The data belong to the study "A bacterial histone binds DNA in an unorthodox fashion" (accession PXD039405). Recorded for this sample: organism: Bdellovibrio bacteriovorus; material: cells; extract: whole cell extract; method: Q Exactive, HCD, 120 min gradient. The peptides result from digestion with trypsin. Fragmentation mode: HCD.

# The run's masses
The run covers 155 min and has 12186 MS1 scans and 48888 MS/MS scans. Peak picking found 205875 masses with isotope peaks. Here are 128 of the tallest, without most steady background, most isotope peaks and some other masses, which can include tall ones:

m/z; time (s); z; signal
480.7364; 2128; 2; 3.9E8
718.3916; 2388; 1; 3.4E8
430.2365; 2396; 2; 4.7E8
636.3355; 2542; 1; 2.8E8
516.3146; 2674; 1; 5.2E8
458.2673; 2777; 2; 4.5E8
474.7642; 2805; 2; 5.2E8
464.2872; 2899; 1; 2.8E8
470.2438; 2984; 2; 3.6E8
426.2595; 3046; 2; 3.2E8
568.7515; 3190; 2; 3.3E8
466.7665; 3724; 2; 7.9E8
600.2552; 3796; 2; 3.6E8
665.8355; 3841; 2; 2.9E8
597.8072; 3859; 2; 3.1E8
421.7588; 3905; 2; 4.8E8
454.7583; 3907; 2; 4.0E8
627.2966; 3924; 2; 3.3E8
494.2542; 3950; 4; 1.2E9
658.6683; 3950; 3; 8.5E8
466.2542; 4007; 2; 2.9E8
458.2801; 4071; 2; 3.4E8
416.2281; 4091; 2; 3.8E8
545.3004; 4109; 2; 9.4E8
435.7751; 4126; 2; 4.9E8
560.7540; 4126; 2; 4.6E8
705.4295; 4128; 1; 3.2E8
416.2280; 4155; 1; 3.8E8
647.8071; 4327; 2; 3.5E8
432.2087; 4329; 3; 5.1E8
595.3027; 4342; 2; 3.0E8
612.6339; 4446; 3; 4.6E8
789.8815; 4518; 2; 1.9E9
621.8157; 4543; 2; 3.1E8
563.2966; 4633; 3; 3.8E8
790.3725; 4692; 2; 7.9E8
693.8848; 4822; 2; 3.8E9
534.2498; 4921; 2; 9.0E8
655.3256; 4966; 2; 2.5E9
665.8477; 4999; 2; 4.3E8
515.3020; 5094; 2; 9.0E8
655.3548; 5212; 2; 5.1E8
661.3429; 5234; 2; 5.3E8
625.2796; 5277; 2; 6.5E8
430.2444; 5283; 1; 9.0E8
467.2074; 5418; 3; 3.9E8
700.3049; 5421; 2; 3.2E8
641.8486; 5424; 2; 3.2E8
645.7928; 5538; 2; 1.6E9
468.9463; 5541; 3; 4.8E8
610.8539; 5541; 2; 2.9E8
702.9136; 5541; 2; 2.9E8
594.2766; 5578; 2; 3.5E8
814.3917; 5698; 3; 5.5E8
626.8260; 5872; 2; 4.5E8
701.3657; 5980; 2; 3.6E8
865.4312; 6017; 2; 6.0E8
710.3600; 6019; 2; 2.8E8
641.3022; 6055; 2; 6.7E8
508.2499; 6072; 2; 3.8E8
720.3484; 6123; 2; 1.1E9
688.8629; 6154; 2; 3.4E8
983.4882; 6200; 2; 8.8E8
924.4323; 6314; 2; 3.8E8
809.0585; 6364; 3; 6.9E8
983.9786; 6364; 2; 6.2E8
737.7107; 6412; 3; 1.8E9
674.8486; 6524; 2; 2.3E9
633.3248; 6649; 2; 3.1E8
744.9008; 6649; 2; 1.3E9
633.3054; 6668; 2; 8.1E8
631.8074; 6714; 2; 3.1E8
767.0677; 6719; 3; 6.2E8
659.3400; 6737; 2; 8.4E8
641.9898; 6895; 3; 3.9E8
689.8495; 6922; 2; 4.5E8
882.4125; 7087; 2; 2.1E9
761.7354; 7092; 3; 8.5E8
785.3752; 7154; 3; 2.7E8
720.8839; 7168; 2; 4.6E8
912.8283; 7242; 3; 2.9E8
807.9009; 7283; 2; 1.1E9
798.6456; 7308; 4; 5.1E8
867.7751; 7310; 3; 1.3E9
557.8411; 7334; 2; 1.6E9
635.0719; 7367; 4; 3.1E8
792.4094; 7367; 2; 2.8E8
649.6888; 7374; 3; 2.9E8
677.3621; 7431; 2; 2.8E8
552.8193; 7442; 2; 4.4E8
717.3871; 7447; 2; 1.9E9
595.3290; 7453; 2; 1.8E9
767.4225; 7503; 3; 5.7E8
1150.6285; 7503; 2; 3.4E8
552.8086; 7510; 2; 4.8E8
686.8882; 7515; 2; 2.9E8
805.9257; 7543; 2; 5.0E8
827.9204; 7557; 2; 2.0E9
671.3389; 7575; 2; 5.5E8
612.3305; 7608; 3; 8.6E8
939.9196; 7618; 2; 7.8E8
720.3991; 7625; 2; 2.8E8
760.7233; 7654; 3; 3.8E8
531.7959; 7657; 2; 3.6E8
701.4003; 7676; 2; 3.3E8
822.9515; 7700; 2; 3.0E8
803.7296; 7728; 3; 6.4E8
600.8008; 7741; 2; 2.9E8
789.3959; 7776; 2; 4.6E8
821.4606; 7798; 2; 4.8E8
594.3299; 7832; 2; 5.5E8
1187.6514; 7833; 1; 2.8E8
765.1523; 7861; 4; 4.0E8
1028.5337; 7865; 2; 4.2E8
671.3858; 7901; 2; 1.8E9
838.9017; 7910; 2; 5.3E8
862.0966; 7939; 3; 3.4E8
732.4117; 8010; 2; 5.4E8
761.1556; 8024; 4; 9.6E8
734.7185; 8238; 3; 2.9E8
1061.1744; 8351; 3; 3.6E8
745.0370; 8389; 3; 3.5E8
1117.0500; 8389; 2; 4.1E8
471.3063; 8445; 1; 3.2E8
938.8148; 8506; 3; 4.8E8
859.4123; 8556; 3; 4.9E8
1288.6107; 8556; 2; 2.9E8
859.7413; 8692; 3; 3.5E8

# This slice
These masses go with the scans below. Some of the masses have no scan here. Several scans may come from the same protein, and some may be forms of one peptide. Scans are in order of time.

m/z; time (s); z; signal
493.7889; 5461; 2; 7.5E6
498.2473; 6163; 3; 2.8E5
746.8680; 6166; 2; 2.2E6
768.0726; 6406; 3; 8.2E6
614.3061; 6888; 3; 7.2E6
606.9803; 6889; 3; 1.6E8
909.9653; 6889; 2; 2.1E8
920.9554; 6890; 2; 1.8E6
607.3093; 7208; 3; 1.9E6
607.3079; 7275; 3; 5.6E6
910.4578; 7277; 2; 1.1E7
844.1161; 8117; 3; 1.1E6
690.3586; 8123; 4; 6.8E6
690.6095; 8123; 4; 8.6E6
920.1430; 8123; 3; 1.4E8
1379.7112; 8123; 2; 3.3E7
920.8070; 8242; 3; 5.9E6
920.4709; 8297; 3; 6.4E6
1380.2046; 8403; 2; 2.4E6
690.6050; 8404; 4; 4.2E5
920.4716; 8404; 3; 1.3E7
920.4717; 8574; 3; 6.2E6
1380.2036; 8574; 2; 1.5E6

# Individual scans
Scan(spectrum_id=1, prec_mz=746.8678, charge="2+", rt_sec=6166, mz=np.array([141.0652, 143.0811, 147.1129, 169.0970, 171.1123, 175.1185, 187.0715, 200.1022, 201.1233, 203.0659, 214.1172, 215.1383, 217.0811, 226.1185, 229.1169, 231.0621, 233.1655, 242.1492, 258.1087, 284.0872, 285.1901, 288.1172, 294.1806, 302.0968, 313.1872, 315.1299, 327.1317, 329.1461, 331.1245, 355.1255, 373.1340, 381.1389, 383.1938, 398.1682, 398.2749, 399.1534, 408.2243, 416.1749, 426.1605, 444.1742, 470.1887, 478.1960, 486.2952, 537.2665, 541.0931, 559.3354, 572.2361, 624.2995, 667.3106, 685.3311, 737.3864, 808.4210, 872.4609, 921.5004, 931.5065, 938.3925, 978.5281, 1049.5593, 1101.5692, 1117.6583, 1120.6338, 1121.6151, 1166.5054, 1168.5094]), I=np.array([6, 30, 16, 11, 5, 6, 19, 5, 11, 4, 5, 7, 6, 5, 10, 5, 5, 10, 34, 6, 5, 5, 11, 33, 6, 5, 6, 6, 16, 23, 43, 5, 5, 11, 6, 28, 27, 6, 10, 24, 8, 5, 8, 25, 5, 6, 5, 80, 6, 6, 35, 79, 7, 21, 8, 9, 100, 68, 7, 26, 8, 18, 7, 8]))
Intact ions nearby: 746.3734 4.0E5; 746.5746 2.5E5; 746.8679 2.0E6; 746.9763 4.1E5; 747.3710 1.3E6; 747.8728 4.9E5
Peak assignments: 978.5281 y9, 624.2995 y5, 808.4210 y7, 1049.5593 y10, 373.1340 b4, 737.3864 y6, 258.1087 b3, 302.0968 internal-ADD, 143.0811 b2, 408.2243 y3, 537.2665 y4, 444.1742 b5, 355.1255 b4-H2O, 921.5004 y8, 187.0715 internal-AD, 147.1129 y1, 331.1245 internal-SEN, 201.1233 internal-IS, 294.1806 y2, 426.1605 b5-H2O, 242.1492 internal-AGL, 313.1872 internal-AAGL, 667.3106 b8-H2O, 416.1749 a5, 217.0811 internal-SE, 478.1960 internal-SENF, 231.0621 internal-DD, 572.2361 b7, 315.1299 internal-DAAG, 200.1022 internal-AAG, 171.1123 internal-GL, 203.0659 internal-DD-CO
Candidate peptides:
1) AADDAAGLAISENFK 99%

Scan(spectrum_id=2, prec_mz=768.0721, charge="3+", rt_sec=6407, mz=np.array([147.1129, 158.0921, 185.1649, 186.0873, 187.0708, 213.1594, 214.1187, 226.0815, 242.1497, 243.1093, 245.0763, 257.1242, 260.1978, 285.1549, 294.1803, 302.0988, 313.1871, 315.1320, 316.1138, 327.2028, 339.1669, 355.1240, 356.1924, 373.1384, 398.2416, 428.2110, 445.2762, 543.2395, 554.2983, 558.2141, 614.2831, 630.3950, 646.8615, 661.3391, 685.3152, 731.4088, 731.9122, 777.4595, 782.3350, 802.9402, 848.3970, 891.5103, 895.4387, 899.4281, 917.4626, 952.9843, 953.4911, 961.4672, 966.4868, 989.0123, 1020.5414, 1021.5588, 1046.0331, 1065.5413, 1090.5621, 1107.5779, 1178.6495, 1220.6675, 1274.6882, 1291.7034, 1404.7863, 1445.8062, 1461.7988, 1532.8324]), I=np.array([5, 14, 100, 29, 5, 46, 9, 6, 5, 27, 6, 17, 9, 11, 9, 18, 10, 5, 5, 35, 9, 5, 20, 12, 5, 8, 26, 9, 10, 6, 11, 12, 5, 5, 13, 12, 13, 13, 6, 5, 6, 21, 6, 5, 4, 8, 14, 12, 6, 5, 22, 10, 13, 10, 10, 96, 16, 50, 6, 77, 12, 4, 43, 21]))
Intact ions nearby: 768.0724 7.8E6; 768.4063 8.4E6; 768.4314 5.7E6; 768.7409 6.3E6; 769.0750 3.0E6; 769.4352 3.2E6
Peak assignments: 185.1649 a2, 1107.5779 y9, 1291.7034 y11, 1220.6675 y10, 213.1594 b2, 1461.7988 y13, 327.2028 b3, 186.0873 internal-NA, 445.2762 y4, 1020.5414 y8, 1532.8324 y14, 891.5103 y7, 356.1924 internal-VNAA, 302.0988 internal-ADD, 257.1242 internal-NAA, 158.0921 internal-NA-CO, 953.4911 y18 2+ 13C, 731.9122 y13 2+ 13C, 777.4595 y6, 630.3950 y5, 731.4088 y13 2+, 373.1384 internal-AADD, 1404.7863 y12, 285.1549 internal-VNA, 1065.5413 b12-NH3, 554.2983 y9 2+, 1090.5621 y9-NH3, 313.1871 internal-AAGL, 260.1978 y2, 214.1187 internal-VN, 952.9843 y18 2+, 1274.6882 y11-NH3, 242.1497 internal-QL, 398.2416 b4, 147.1129 y1, 315.1320 internal-DAAG, 187.0708 internal-AD, 917.4626 y17 2+
Candidate peptides:
1) IVNAADDAAGLAISENFK[Carbamidomethyl]GQLK 75%

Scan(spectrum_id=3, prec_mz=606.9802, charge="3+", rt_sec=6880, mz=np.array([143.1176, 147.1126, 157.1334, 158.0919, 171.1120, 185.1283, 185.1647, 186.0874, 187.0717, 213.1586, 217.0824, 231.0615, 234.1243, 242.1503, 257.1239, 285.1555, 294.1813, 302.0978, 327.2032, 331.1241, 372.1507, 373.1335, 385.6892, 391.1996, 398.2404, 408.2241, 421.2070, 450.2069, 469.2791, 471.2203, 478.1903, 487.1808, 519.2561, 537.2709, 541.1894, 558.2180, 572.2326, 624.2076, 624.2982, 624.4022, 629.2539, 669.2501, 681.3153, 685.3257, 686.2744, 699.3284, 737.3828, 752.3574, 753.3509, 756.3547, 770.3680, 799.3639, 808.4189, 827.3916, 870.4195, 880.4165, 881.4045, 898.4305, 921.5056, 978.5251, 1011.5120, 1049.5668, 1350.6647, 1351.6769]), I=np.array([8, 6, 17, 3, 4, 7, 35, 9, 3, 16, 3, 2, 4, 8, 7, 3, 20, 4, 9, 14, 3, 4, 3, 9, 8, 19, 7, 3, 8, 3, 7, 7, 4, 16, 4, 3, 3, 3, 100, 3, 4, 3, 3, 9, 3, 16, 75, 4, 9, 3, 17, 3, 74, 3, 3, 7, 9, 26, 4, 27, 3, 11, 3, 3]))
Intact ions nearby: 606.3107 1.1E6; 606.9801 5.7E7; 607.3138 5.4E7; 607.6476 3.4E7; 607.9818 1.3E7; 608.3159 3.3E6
Against scan 1, this peptide measures about 326.20 Da heavier. Recurring here: scan 1's y3, y4, y5, y6, y7, y8, y9 and y10. Shifted by that mass: scan 1's b2 to 469.2791 (b5 here), b4 to 699.3284 (b7 here), b5 to 770.3680 (b8 here), b7 to 898.4305 (b10 here).
Peak assignments: 624.2982 y5, 737.3828 y6, 808.4189 y7, 185.1647 a2, 978.5251 y9, 898.4305 b10, 294.1813 y2, 408.2241 y3, 770.3680 b8, 157.1334 internal-LA-CO, 537.2709 y4, 699.3284 b7, 213.1586 b2, 331.1241 internal-SEN, 1049.5668 y10, 327.2032 b3, 881.4045 b10-NH3, 391.1996 y3-NH3, 186.0874 internal-NA, 143.1176 internal-GL-CO, 242.1503 internal-AGL, 469.2791 b5, 398.2404 b4, 478.1903 internal-SENF, 185.1283 internal-LA, 257.1239 internal-NAA, 880.4165 b10-H2O, 147.1126 y1, 302.0978 internal-ADD, 373.1335 internal-AADD, 171.1120 internal-GL, 519.2561 y4-H2O, 752.3574 b8-H2O, 921.5056 y8, 1351.6769 y13 13C, 217.0824 internal-SE, 1011.5120 b11, 372.1507 internal-NAAD, 681.3153 b7-H2O, 187.0717 internal-AD, 158.0919 internal-NA-CO, 1350.6647 y13, 285.1555 internal-VNA, 231.0615 internal-DD
Candidate peptides:
1) IVNAADDAAGLAISENFK 99%

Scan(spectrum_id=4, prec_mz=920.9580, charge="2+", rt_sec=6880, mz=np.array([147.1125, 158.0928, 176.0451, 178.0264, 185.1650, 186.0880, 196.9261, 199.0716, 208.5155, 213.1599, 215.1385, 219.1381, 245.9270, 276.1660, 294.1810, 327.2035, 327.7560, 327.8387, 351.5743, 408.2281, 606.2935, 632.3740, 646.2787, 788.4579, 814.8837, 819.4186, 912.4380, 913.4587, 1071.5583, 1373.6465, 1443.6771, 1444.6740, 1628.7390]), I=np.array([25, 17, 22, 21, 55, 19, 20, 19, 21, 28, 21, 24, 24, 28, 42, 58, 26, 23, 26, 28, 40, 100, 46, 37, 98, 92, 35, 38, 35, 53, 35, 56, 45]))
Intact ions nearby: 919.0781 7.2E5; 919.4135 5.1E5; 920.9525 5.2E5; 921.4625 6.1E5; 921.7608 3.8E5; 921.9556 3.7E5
Peak assignments: 814.8837 y16 2+, 327.2035 b3, 1444.6740 y14 13C, 185.1650 a2, 646.2787 y5, 1628.7390 y16, 294.1810 y2, 1443.6771 y14, 1071.5583 y10, 912.4380 precursor-NH3 2+, 213.1599 b2, 408.2281 y3, 147.1125 y1, 186.0880 internal-NA, 158.0928 internal-NA-CO
Candidate peptides:
1) IVNAADDAAGLAISENFK plus a sodium ion in place of a proton (+21.982 Da), site not determined 40%

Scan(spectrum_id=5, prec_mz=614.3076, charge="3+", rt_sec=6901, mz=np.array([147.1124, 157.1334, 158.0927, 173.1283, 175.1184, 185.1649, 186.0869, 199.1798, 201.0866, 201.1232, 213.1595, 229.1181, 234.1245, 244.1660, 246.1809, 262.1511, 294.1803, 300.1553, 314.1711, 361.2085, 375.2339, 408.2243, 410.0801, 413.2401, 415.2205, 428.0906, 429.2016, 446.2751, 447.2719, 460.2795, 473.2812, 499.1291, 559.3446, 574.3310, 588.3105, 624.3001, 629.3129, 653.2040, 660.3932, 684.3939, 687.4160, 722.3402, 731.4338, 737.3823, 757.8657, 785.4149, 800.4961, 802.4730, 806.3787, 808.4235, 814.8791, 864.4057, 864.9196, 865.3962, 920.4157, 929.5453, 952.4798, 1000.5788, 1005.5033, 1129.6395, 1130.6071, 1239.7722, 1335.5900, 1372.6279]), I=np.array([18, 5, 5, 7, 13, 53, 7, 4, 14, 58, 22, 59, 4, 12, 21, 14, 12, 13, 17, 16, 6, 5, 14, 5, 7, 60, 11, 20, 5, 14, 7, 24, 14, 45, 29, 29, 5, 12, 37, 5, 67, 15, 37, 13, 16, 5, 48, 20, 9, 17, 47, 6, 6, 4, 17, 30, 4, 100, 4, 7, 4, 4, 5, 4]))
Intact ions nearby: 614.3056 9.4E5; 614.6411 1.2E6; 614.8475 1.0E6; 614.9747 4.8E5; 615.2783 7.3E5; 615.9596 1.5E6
Compared with scan 3, the neutral mass is about 21.98 Da heavier. The peaks in common include scan 3's b2, y1, y2, y3, y5, y6 and y7. Shifted by that mass: that scan's b10 to 920.4157, y13 to 1372.6279.
Peak assignments: 185.1649 a2, 814.8791 y16 2+, 624.3001 y5, 213.1595 b2, 147.1124 y1, 808.4235 y7, 920.4157 b10, 757.8657 y15 2+, 722.3402 y14 2+, 737.3823 y6, 294.1803 y2, 806.3787 y16-NH3 2+, 864.4057 y17 2+, 408.2243 y3, 629.3129 y12 2+, 1372.6279 y13
Candidate peptides:
1) IVNAADDAAGLAISENFK with a sodium ion in place of a proton (+21.982 Da) (unlocalised) 90%

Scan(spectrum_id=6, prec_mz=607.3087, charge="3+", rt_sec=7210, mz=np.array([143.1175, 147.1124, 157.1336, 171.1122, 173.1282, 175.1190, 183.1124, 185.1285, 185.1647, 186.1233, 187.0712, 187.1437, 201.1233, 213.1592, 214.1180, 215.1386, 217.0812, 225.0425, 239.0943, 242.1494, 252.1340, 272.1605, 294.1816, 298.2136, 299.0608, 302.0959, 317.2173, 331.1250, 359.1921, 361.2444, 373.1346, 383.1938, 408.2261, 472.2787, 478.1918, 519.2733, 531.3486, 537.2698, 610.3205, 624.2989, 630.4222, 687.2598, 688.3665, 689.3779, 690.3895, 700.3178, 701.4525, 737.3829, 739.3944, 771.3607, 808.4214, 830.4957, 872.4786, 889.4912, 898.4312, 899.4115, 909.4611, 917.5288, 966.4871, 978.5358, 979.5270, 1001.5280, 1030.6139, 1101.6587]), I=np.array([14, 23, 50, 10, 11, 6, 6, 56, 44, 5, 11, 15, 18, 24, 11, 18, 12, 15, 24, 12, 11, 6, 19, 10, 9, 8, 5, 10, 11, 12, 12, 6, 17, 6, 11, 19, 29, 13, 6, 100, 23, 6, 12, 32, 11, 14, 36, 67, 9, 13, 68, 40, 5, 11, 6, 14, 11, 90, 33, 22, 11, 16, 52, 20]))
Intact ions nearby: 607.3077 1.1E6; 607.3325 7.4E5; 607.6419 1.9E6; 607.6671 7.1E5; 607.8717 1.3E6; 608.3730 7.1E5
Relative to scan 3, this peptide measures about 0.99 Da heavier. The peaks in common include that scan's y1, y2, y3, y4, y5, y6, y7 and y9. Moved by the same mass: scan 3's b7 to 700.3178, b8 to 771.3607, b10 to 899.4115.
Peak assignments: 624.2989 y5, 808.4214 y7, 737.3829 y6, 185.1647 a2, 213.1592 b2, 147.1124 y1, 978.5358 y9, 294.1816 y2, 408.2261 y3, 899.4115 b10, 700.3178 b7, 537.2698 y4, 771.3607 b8, 373.1346 internal-N[Deamidated]AAD, 242.1494 internal-AGL, 478.1918 internal-SENF, 331.1250 internal-SEN, 298.2136 internal-LAI, 272.1605 internal-AIS
Candidate peptides:
1) IVN[Deamidated]AADDAAGLAISENFK 90%

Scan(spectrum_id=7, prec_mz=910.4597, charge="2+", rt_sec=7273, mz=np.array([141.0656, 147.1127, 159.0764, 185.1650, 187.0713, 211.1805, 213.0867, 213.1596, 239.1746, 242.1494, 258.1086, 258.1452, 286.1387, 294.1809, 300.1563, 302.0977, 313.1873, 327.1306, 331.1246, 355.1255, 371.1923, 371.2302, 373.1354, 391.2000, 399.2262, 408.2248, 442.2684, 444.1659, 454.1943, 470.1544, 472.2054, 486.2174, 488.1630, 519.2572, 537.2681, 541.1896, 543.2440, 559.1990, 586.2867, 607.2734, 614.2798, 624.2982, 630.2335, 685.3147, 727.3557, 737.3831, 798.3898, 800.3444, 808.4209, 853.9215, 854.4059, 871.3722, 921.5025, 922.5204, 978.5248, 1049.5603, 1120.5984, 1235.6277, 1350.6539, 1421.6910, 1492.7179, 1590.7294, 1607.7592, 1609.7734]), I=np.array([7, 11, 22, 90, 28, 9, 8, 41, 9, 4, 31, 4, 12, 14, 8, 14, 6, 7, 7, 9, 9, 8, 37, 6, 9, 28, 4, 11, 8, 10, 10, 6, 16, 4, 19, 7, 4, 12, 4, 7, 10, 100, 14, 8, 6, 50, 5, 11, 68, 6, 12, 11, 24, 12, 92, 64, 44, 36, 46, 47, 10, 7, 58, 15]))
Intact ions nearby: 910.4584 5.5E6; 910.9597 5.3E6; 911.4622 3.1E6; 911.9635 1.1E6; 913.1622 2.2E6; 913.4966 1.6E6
Same neutral mass as scan 6, in a different charge state. The peaks in common include that scan's y1, y2, y3, y4, y5, y6, y7 and y9.
Peak assignments: 624.2982 y5, 978.5248 y9, 185.1650 a2, 808.4209 y7, 1049.5603 y10, 1607.7592 y16, 737.3831 y6, 1421.6910 y14, 1350.6539 y13, 1120.5984 y11, 213.1596 b2, 373.1354 internal-N[Deamidated]AAD, 1235.6277 y12, 258.1086 internal-N[Deamidated]AA, 187.0713 internal-N[Deamidated]A, 408.2248 y3, 921.5025 y8, 159.0764 internal-N[Deamidated]A-CO, 537.2681 y4, 302.0977 internal-ADD, 294.1809 y2, 286.1387 internal-VN[Deamidated]A, 147.1127 y1, 1492.7179 y15, 399.2262 b4, 371.2302 a4, 331.1246 internal-SEN, 607.2734 y5-NH3, 1590.7294 y16-NH3, 391.2000 y3-NH3, 853.9215 y17 2+, 313.1873 internal-AAGL, 519.2572 y4-H2O, 242.1494 internal-AGL
Candidate peptides:
1) IVN[Deamidated]AADDAAGLAISENFK 99%

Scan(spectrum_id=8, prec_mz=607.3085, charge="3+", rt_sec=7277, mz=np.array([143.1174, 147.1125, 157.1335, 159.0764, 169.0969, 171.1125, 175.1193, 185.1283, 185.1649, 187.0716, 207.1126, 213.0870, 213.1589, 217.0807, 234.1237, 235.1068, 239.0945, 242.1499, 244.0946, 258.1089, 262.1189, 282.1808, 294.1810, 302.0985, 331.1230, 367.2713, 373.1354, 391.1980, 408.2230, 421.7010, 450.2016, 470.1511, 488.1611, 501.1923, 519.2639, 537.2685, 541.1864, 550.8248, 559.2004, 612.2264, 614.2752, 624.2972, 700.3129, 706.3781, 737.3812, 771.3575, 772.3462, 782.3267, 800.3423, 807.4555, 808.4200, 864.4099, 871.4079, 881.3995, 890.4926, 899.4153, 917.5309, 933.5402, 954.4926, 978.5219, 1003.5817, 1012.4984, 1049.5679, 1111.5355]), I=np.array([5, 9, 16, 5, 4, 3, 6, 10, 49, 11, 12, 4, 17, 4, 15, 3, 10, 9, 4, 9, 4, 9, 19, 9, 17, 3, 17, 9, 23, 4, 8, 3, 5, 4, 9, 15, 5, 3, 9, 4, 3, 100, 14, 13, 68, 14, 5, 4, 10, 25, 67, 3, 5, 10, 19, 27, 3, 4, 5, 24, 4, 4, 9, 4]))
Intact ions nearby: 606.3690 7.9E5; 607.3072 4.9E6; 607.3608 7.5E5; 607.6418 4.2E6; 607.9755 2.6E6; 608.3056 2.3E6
Same precursor as scan 6. Recurring here: scan 6's y1, y2, y3, y4, y5, y6, y7 and y9.
Peak assignments: 624.2972 y5, 737.3812 y6, 808.4200 y7, 185.1649 a2, 899.4153 b10, 978.5219 y9, 408.2230 y3, 294.1810 y2, 213.1589 b2, 373.1354 internal-N[Deamidated]AAD, 331.1230 internal-SEN, 157.1335 internal-LA-CO, 234.1237 internal-NF-CO, 537.2685 y4, 771.3575 b8, 700.3129 b7, 187.0716 internal-N[Deamidated]A, 185.1283 internal-LA, 881.3995 b10-H2O, 302.0985 internal-ADD, 391.1980 y3-NH3, 242.1499 internal-AGL, 1049.5679 y10, 147.1125 y1, 258.1089 internal-N[Deamidated]AA, 159.0764 internal-N[Deamidated]A-CO, 143.1174 internal-GL-CO, 244.0946 internal-EN, 262.1189 internal-NF, 1012.4984 b11, 217.0807 internal-SE, 171.1125 internal-GL
Candidate peptides:
1) IVN[Deamidated]AADDAAGLAISENFK 90%

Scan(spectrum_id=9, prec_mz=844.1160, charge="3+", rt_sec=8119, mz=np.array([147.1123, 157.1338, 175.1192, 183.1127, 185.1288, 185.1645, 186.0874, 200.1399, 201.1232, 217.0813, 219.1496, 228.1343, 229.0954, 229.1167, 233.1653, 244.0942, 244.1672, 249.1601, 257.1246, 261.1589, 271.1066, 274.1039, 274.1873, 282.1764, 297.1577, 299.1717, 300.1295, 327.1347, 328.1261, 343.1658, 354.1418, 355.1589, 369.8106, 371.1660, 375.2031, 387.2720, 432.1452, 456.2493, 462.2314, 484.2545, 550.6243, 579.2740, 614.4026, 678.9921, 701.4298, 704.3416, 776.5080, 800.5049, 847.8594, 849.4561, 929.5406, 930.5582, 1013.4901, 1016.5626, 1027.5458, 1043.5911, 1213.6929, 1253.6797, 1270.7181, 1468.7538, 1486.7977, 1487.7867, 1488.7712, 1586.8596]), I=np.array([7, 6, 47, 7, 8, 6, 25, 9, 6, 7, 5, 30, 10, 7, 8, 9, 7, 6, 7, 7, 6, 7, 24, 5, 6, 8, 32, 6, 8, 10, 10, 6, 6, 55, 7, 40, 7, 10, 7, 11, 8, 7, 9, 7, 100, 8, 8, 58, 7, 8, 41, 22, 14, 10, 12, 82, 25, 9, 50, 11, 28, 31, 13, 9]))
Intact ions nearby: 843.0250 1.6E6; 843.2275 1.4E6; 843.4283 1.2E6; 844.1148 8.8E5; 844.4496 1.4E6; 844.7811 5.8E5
Peak assignments: 701.4298 y6, 1043.5911 y9, 800.5049 y7, 371.1660 b4, 1270.7181 y12, 175.1192 y1, 929.5406 y8, 387.2720 y3, 300.1295 b3, 228.1343 internal-VQ, 1486.7977 y14, 186.0874 b2, 1213.6929 y11, 274.1873 y2, 1468.7538 y14-H2O, 484.2545 b5, 456.2493 internal-LNEV, 354.1418 b4-NH3, 229.0954 internal-NN, 1253.6797 y12-NH3, 200.1399 internal-VQ-CO, 244.0942 internal-NE, 614.4026 y5, 185.1288 internal-AI, 299.1717 internal-NAI, 375.2031 internal-FVQ, 183.1127 internal-IS-H2O, 229.1167 internal-EV, 217.0813 internal-SE, 274.1039 internal-SEG, 157.1338 internal-AI-CO, 201.1232 internal-IS
Candidate peptides:
1) ANNAISFVQVSEGGLNEVSNILVR 99%

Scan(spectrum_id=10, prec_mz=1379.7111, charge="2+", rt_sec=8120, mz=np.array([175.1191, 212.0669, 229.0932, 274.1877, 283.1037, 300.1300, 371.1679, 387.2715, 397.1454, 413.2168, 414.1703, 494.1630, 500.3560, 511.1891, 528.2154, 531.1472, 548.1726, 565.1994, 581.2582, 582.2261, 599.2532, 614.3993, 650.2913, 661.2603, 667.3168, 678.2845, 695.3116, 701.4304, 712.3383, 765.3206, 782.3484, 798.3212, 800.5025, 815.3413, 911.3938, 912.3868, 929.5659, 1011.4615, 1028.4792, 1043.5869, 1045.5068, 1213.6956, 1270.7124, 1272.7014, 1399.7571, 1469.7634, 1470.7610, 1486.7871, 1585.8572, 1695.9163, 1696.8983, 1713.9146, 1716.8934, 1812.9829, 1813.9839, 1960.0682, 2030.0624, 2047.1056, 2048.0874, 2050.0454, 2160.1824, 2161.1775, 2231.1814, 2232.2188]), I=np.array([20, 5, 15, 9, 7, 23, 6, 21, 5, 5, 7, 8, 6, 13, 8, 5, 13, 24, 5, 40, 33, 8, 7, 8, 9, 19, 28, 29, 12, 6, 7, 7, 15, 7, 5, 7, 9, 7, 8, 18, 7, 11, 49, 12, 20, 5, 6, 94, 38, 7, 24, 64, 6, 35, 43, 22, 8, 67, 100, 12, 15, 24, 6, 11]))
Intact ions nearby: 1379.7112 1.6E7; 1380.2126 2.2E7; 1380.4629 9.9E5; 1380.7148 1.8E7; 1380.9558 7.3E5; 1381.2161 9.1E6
Relative to scan 9, this peptide measures about 228.08 Da heavier. Shared peaks include scan 9's y3, y5, y6, y7, y9, y11, y12 and y14. Moved by the same mass: scan 9's b2 to 414.1703 (b4 here), b3 to 528.2154 (b5 here), b4 to 599.2532 (b6 here), b5 to 712.3383 (b7 here).
Peak assignments: 1486.7871 y14, 1713.9146 y16, 1270.7124 y12, 1813.9839 y17 13C, 582.2261 b6-NH3, 1585.8572 y15, 1812.9829 y17, 599.2532 b6, 701.4304 y6, 695.3116 b7-NH3, 2161.1775 y20 13C, 1696.8983 y16-NH3, 300.1300 b3, 1960.0682 y18, 387.2715 y3, 175.1191 y1, 1399.7571 y13, 1043.5869 y9, 800.5025 y7, 2160.1824 y20, 229.0932 b2, 511.1891 b5-NH3, 712.3383 b7, 1213.6956 y11, 274.1877 y2, 1028.4792 b10-NH3, 2030.0624 y19-NH3, 614.3993 y5, 528.2154 b5, 1695.9163 y16-H2O, 283.1037 b3-NH3, 782.3484 b8-NH3, 414.1703 b4, 1045.5068 b10, 500.3560 y4, 371.1679 internal-ANNA, 1470.7610 y14-NH3 13C, 1469.7634 y14-NH3, 397.1454 b4-NH3, 212.0669 b2-NH3, 413.2168 internal-NNAI
Candidate peptides:
1) NNANNAISFVQVSEGGLNEVSNILVR 99%

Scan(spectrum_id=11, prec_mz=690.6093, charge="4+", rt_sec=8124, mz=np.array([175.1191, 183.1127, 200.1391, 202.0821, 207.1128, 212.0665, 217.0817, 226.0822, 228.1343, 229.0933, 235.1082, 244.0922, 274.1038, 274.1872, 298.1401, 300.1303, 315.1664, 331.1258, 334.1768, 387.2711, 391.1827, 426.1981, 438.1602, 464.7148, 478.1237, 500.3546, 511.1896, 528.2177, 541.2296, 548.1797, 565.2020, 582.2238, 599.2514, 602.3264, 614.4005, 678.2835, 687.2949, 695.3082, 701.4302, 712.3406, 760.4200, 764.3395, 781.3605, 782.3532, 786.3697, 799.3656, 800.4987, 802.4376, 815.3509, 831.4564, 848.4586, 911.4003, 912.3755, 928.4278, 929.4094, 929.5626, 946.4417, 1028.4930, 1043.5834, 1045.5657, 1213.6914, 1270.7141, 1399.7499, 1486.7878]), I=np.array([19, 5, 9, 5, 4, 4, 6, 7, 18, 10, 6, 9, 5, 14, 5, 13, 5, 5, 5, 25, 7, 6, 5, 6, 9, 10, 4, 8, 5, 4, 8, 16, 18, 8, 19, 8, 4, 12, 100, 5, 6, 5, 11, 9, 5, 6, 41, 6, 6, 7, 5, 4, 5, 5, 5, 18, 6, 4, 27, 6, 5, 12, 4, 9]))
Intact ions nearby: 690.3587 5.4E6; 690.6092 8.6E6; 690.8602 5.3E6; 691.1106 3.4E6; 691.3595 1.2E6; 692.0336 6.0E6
Peak assignments: 701.4302 y6, 800.4987 y7, 1043.5834 y9, 387.2711 y3, 614.4005 y5, 175.1191 y1, 228.1343 internal-VQ, 599.2514 b6, 582.2238 b6-NH3, 274.1872 y2, 300.1303 b3, 1270.7141 y12, 695.3082 b7-NH3, 781.3605 b8-H2O, 229.0933 b2, 500.3546 y4, 244.0922 internal-NE, 200.1391 internal-VQ-CO, 1486.7878 y14, 528.2177 b5, 226.0822 internal-NE-H2O, 946.4417 b9, 799.3656 b8, 235.1082 internal-SF, 217.0817 internal-SE, 1213.6914 y11, 315.1664 internal-QVS, 202.0821 internal-SN, 712.3406 b7, 928.4278 b9-H2O, 848.4586 y16-H2O 2+, 331.1258 internal-SEGG, 274.1038 internal-SEG, 929.4094 b9-NH3, 334.1768 internal-SFV, 1399.7499 y13, 212.0665 b2-NH3, 511.1896 b5-NH3, 207.1128 internal-SF-CO
Candidate peptides:
1) NNANNAISFVQVSEGGLNEVSNILVR via the M+1 peak 99%

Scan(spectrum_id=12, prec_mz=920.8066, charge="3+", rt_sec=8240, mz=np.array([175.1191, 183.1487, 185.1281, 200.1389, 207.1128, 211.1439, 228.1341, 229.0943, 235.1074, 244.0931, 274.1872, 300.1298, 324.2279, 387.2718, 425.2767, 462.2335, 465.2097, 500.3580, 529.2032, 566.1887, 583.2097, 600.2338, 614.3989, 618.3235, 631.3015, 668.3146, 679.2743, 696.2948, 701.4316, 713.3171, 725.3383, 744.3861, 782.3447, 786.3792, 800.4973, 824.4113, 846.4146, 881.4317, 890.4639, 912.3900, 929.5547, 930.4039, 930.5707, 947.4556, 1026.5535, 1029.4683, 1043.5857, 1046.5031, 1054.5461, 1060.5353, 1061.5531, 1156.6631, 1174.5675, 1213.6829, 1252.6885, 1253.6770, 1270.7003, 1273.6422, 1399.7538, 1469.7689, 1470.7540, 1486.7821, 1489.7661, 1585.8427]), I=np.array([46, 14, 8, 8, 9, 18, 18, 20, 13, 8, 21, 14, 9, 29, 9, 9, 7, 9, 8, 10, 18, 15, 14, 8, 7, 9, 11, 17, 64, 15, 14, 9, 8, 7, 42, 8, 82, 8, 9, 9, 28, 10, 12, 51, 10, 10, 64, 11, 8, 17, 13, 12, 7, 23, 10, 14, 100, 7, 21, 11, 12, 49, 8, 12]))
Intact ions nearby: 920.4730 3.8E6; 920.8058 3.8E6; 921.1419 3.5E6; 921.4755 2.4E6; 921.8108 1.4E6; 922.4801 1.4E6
Peak assignments: 1270.7003 y12, 1043.5857 y9, 701.4316 y6, 1486.7821 y14, 175.1191 y1, 800.4973 y7, 387.2718 y3, 929.5547 y8, 1213.6829 y11, 274.1872 y2, 1399.7538 y13, 229.0943 b2, 228.1341 internal-VQ, 583.2097 b6-NH3, 696.2948 b7-NH3, 713.3171 b7, 600.2338 b6, 300.1298 b3, 614.3989 y5, 1253.6770 y12-NH3, 235.1074 internal-SF, 1156.6631 y10, 1585.8427 y15, 1469.7689 y14-NH3, 1046.5031 b10, 1029.4683 b10-NH3, 1252.6885 y12-H2O, 1026.5535 y9-NH3, 930.4039 b9-NH3, 462.2335 internal-SFVQ, 500.3580 y4, 207.1128 internal-SF-CO, 200.1389 internal-VQ-CO, 529.2032 b5, 185.1281 internal-AI, 244.0931 internal-NE, 782.3447 b8-H2O, 1273.6422 b12, 1174.5675 b11
Candidate peptides:
1) NNAN[Deamidated]NAISFVQVSEGGLNEVSNILVR via the M+1 peak 50%
2) NNANN[Deamidated]AISFVQVSEGGLNEVSNILVR via the M+1 peak 40%

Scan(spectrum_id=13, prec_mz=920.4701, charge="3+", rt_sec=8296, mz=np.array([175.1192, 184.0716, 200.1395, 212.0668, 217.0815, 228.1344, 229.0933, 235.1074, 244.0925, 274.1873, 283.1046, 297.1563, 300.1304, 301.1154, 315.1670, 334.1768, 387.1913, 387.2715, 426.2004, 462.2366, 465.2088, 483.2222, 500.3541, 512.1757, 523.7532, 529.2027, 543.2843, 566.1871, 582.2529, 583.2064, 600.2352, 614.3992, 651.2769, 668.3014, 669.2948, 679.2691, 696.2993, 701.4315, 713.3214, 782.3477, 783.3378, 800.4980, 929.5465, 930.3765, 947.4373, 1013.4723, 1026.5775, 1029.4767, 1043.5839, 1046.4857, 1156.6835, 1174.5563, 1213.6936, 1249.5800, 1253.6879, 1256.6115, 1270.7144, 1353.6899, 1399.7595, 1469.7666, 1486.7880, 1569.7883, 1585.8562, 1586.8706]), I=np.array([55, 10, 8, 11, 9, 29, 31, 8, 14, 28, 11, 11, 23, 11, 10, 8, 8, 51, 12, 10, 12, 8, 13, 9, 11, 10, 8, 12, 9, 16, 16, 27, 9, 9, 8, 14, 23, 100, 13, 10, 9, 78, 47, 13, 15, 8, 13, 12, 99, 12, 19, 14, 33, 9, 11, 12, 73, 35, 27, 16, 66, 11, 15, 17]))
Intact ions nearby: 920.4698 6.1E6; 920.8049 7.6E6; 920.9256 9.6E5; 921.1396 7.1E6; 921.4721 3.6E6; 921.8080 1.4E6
Against scan 10, this peptide measures about 0.98 Da heavier. The peaks in common include that scan's y6, y7, y9, y11, y12, y13, y14 and y15. Shifted by that mass: scan 10's b5 to 529.2027, b6 to 600.2352, b7 to 713.3214, b10 to 1046.4857.
Peak assignments: 701.4315 y6, 1043.5839 y9, 800.4980 y7, 1270.7144 y12, 1486.7880 y14, 175.1192 y1, 387.2715 y3, 929.5465 y8, 1213.6936 y11, 229.0933 b2, 228.1344 internal-VQ, 274.1873 y2, 1399.7595 y13, 614.3992 y5, 696.2993 b7-NH3, 300.1304 b3, 1586.8706 y15 13C, 583.2064 b6-NH3, 600.2352 b6, 1469.7666 y14-NH3, 1585.8562 y15, 1174.5563 b11, 244.0925 internal-NE, 500.3541 y4, 713.3214 b7, 1046.4857 b10, 1029.4767 b10-NH3, 1253.6879 y12-NH3, 301.1154 internal-NAN[Deamidated], 283.1046 b3-NH3, 212.0668 b2-NH3, 297.1563 internal-QVS-H2O, 462.2366 internal-SFVQ, 529.2027 b5, 315.1670 internal-QVS, 782.3477 b8-H2O, 512.1757 b5-NH3, 217.0815 internal-SE, 200.1395 internal-VQ-CO, 235.1074 internal-SF, 334.1768 internal-SFV
Candidate peptides:
1) NNAN[Deamidated]NAISFVQVSEGGLNEVSNILVR 50%
2) NNANN[Deamidated]AISFVQVSEGGLNEVSNILVR 45%
The doubt is over which residue is modified.

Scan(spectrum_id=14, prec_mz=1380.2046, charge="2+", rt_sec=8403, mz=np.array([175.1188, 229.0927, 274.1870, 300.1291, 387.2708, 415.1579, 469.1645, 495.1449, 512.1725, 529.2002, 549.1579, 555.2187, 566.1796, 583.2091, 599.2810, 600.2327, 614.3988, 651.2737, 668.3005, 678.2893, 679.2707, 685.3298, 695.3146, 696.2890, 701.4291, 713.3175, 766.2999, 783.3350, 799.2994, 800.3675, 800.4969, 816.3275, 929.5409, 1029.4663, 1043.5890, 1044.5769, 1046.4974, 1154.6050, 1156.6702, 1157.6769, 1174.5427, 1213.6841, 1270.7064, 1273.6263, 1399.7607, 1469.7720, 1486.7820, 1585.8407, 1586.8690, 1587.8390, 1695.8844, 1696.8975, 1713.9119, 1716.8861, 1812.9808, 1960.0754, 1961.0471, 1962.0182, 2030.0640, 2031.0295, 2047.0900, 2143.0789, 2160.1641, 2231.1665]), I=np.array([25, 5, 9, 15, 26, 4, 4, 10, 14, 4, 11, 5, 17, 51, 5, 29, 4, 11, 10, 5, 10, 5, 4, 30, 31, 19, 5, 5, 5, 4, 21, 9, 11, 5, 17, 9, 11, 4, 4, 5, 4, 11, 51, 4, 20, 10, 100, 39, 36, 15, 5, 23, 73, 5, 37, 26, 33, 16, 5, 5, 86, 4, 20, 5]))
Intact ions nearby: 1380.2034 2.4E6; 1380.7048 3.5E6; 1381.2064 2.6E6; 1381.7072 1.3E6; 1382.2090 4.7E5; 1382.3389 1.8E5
Relative to scan 10, the neutral mass is about 0.99 Da heavier. The peaks in common include scan 10's y12, y13, y14, y15, y16, y17, y18 and y20. Shifted by that mass: scan 10's b4 to 415.1579, b5 to 529.2002, b6 to 600.2327, b7 to 713.3175, b10 to 1046.4974.
Peak assignments: 1486.7820 y14, 2047.0900 y19, 1713.9119 y16, 1270.7064 y12, 583.2091 b6-NH3, 1585.8407 y15, 1812.9808 y17, 701.4291 y6, 696.2890 b7-NH3, 600.2327 b6, 387.2708 y3, 1960.0754 y18, 175.1188 y1, 1696.8975 y16-NH3, 800.4969 y7, 1399.7607 y13, 2160.1641 y20, 713.3175 b7, 1043.5890 y9, 300.1291 b3, 512.1725 b5-NH3, 1213.6841 y11, 1046.4974 b10, 929.5409 y8, 1469.7720 y14-NH3, 274.1870 y2, 1695.8844 y16-H2O, 2030.0640 y19-NH3, 1029.4663 b10-NH3, 685.3298 a7, 783.3350 b8-NH3, 229.0927 b2, 1157.6769 y10 13C, 2231.1665 y21, 695.3146 b7-H2O, 529.2002 b5, 800.3675 b8, 1156.6702 y10, 614.3988 y5, 1273.6263 b12, 1174.5427 b11, 415.1579 b4
Candidate peptides:
1) NNAN[Deamidated]NAISFVQVSEGGLNEVSNILVR 95%

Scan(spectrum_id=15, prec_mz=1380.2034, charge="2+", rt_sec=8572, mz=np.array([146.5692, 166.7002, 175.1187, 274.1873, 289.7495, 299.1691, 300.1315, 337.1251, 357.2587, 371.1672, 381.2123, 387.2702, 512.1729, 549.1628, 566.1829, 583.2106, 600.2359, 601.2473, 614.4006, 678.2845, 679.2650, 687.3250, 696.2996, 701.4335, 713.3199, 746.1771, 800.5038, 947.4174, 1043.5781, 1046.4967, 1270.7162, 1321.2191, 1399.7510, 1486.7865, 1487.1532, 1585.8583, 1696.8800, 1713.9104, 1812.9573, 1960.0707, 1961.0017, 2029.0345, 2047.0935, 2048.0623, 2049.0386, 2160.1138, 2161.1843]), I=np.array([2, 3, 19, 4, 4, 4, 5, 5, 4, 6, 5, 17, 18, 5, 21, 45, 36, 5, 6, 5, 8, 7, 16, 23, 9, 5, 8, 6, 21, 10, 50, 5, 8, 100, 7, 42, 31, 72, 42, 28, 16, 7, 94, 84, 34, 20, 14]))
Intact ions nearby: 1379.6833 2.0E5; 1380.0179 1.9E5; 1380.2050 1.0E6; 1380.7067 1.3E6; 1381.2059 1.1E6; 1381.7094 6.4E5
Peak assignments: 1486.7865 y14, 2047.0935 y19, 1713.9104 y16, 1270.7162 y12, 583.2106 b6-NH3, 1585.8583 y15, 1812.9573 y17, 600.2359 b6, 1696.8800 y16-NH3, 1960.0707 y18, 701.4335 y6, 1043.5781 y9, 175.1187 y1, 512.1729 b5-NH3, 387.2702 y3, 696.2996 b7-NH3, 1046.4967 b10, 713.3199 b7, 800.5038 y7, 1399.7510 y13, 2029.0345 y19-H2O, 947.4174 b9, 614.4006 y5, 300.1315 b3, 274.1873 y2, 299.1691 internal-NAI
Candidate peptides:
1) NNAN[Deamidated]NAISFVQVSEGGLNEVSNILVR 45%
2) NNANN[Deamidated]AISFVQVSEGGLNEVSNILVR 30%
3) NN[Deamidated]ANNAISFVQVSEGGLNEVSNILVR 15%
4) N[Deamidated]NANNAISFVQVSEGGLNEVSNILVR 5%
The doubt is over which residue is modified.

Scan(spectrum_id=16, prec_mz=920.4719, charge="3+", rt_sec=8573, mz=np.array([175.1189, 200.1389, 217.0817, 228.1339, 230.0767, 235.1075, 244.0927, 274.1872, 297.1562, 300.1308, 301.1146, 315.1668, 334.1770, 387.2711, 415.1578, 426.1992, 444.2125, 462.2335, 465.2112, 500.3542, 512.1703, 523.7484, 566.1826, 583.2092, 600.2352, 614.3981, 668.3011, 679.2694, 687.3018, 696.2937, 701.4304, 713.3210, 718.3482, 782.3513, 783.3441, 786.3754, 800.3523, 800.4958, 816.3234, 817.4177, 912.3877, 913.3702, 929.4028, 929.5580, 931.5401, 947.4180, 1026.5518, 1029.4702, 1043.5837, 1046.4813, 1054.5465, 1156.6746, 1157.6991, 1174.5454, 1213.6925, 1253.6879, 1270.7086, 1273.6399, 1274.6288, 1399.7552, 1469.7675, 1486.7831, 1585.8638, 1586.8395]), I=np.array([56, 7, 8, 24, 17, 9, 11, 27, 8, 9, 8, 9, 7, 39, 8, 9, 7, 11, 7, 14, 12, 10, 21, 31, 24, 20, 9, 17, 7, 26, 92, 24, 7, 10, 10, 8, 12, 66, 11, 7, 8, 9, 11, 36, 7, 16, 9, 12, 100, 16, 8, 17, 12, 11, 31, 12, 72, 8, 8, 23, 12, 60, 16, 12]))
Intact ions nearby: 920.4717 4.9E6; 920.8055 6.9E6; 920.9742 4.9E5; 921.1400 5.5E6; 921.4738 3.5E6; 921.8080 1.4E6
The same neutral mass as scan 14, in a different charge state, but 3 min later. A modification may sit on another residue here, which would move the fragments between the two sites. Recurring here: scan 14's y7, y9, y10, y11, y12, y13, y14 and y15.
Peak assignments: 1043.5837 y9, 701.4304 y6, 1270.7086 y12, 800.4958 y7, 1486.7831 y14, 175.1189 y1, 387.2711 y3, 583.2092 b6-NH3, 1213.6925 y11, 274.1872 y2, 696.2937 b7-NH3, 228.1339 internal-VQ, 600.2352 b6, 713.3210 b7, 1399.7552 y13, 614.3981 y5, 230.0767 b2, 1156.6746 y10, 1046.4813 b10, 947.4180 b9, 1585.8638 y15, 500.3542 y4, 1029.4702 b10-NH3, 512.1703 b5-NH3, 1469.7675 y14-NH3, 1253.6879 y12-NH3, 800.3523 b8, 462.2335 internal-SFVQ, 1174.5454 b11, 244.0927 internal-NE, 929.4028 b9-H2O, 782.3513 b8-H2O, 315.1668 internal-QVS, 300.1308 internal-ANN, 1026.5518 y9-NH3, 235.1075 internal-SF, 297.1562 internal-QVS-H2O, 415.1578 b4, 301.1146 b3, 217.0817 internal-SE, 334.1770 internal-SFV, 200.1389 internal-VQ-CO
Candidate peptides:
1) NN[Deamidated]ANNAISFVQVSEGGLNEVSNILVR 85%
2) N[Deamidated]NANNAISFVQVSEGGLNEVSNILVR 10%
The doubt is over which residue is modified.

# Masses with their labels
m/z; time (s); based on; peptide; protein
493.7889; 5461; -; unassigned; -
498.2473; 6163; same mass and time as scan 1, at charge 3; AADDAAGLAISENFK; fliC1
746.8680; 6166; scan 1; AADDAAGLAISENFK; fliC1
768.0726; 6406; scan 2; IVNAADDAAGLAISENFK[Carbamidomethyl]GQLK (uncertain); fliC1, if the peptide is right
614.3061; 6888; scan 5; IVNAADDAAGLAISENFK + a sodium ion in place of a proton (+21.982 Da) (site open); fliC1
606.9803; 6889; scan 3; IVNAADDAAGLAISENFK; fliC1
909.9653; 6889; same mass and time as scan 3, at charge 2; IVNAADDAAGLAISENFK; fliC1
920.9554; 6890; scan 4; IVNAADDAAGLAISENFK, carrying a sodium ion in place of a proton (+21.982 Da) at an undetermined site (only a guess); fliC1, if the peptide is right
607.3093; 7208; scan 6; IVN[Deamidated]AADDAAGLAISENFK; fliC1
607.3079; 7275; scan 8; IVN[Deamidated]AADDAAGLAISENFK; fliC1
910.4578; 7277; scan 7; IVN[Deamidated]AADDAAGLAISENFK; fliC1
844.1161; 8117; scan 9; ANNAISFVQVSEGGLNEVSNILVR; fliC1
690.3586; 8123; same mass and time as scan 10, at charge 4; NNANNAISFVQVSEGGLNEVSNILVR; fliC1
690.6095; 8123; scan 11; NNANNAISFVQVSEGGLNEVSNILVR via the M+1 peak; fliC1
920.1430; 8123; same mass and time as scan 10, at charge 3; NNANNAISFVQVSEGGLNEVSNILVR; fliC1
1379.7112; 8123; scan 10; NNANNAISFVQVSEGGLNEVSNILVR; fliC1
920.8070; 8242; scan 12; NNAN[Deamidated]NAISFVQVSEGGLNEVSNILVR via the M+1 peak (uncertain); fliC1
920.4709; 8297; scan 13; NNAN[Deamidated]NAISFVQVSEGGLNEVSNILVR (site uncertain); fliC1
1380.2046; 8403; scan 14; NNAN[Deamidated]NAISFVQVSEGGLNEVSNILVR; fliC1
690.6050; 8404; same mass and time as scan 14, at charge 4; NNAN[Deamidated]NAISFVQVSEGGLNEVSNILVR; fliC1
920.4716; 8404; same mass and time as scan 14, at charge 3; NNAN[Deamidated]NAISFVQVSEGGLNEVSNILVR; fliC1
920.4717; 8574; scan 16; NN[Deamidated]ANNAISFVQVSEGGLNEVSNILVR (site uncertain); fliC1
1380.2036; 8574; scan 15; NNAN[Deamidated]NAISFVQVSEGGLNEVSNILVR (site uncertain); fliC1

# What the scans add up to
- Scans 1, 3, 5, 6, 7, 8, 9, 10, 11, 12, 13, 14, 15 and 16: 4 peptides of Flagellin (fliC1, Q5W1M9). These scans cover residues 38-55 and 66-91 of its 274 residues. Scans 2 and 4 may belong here too.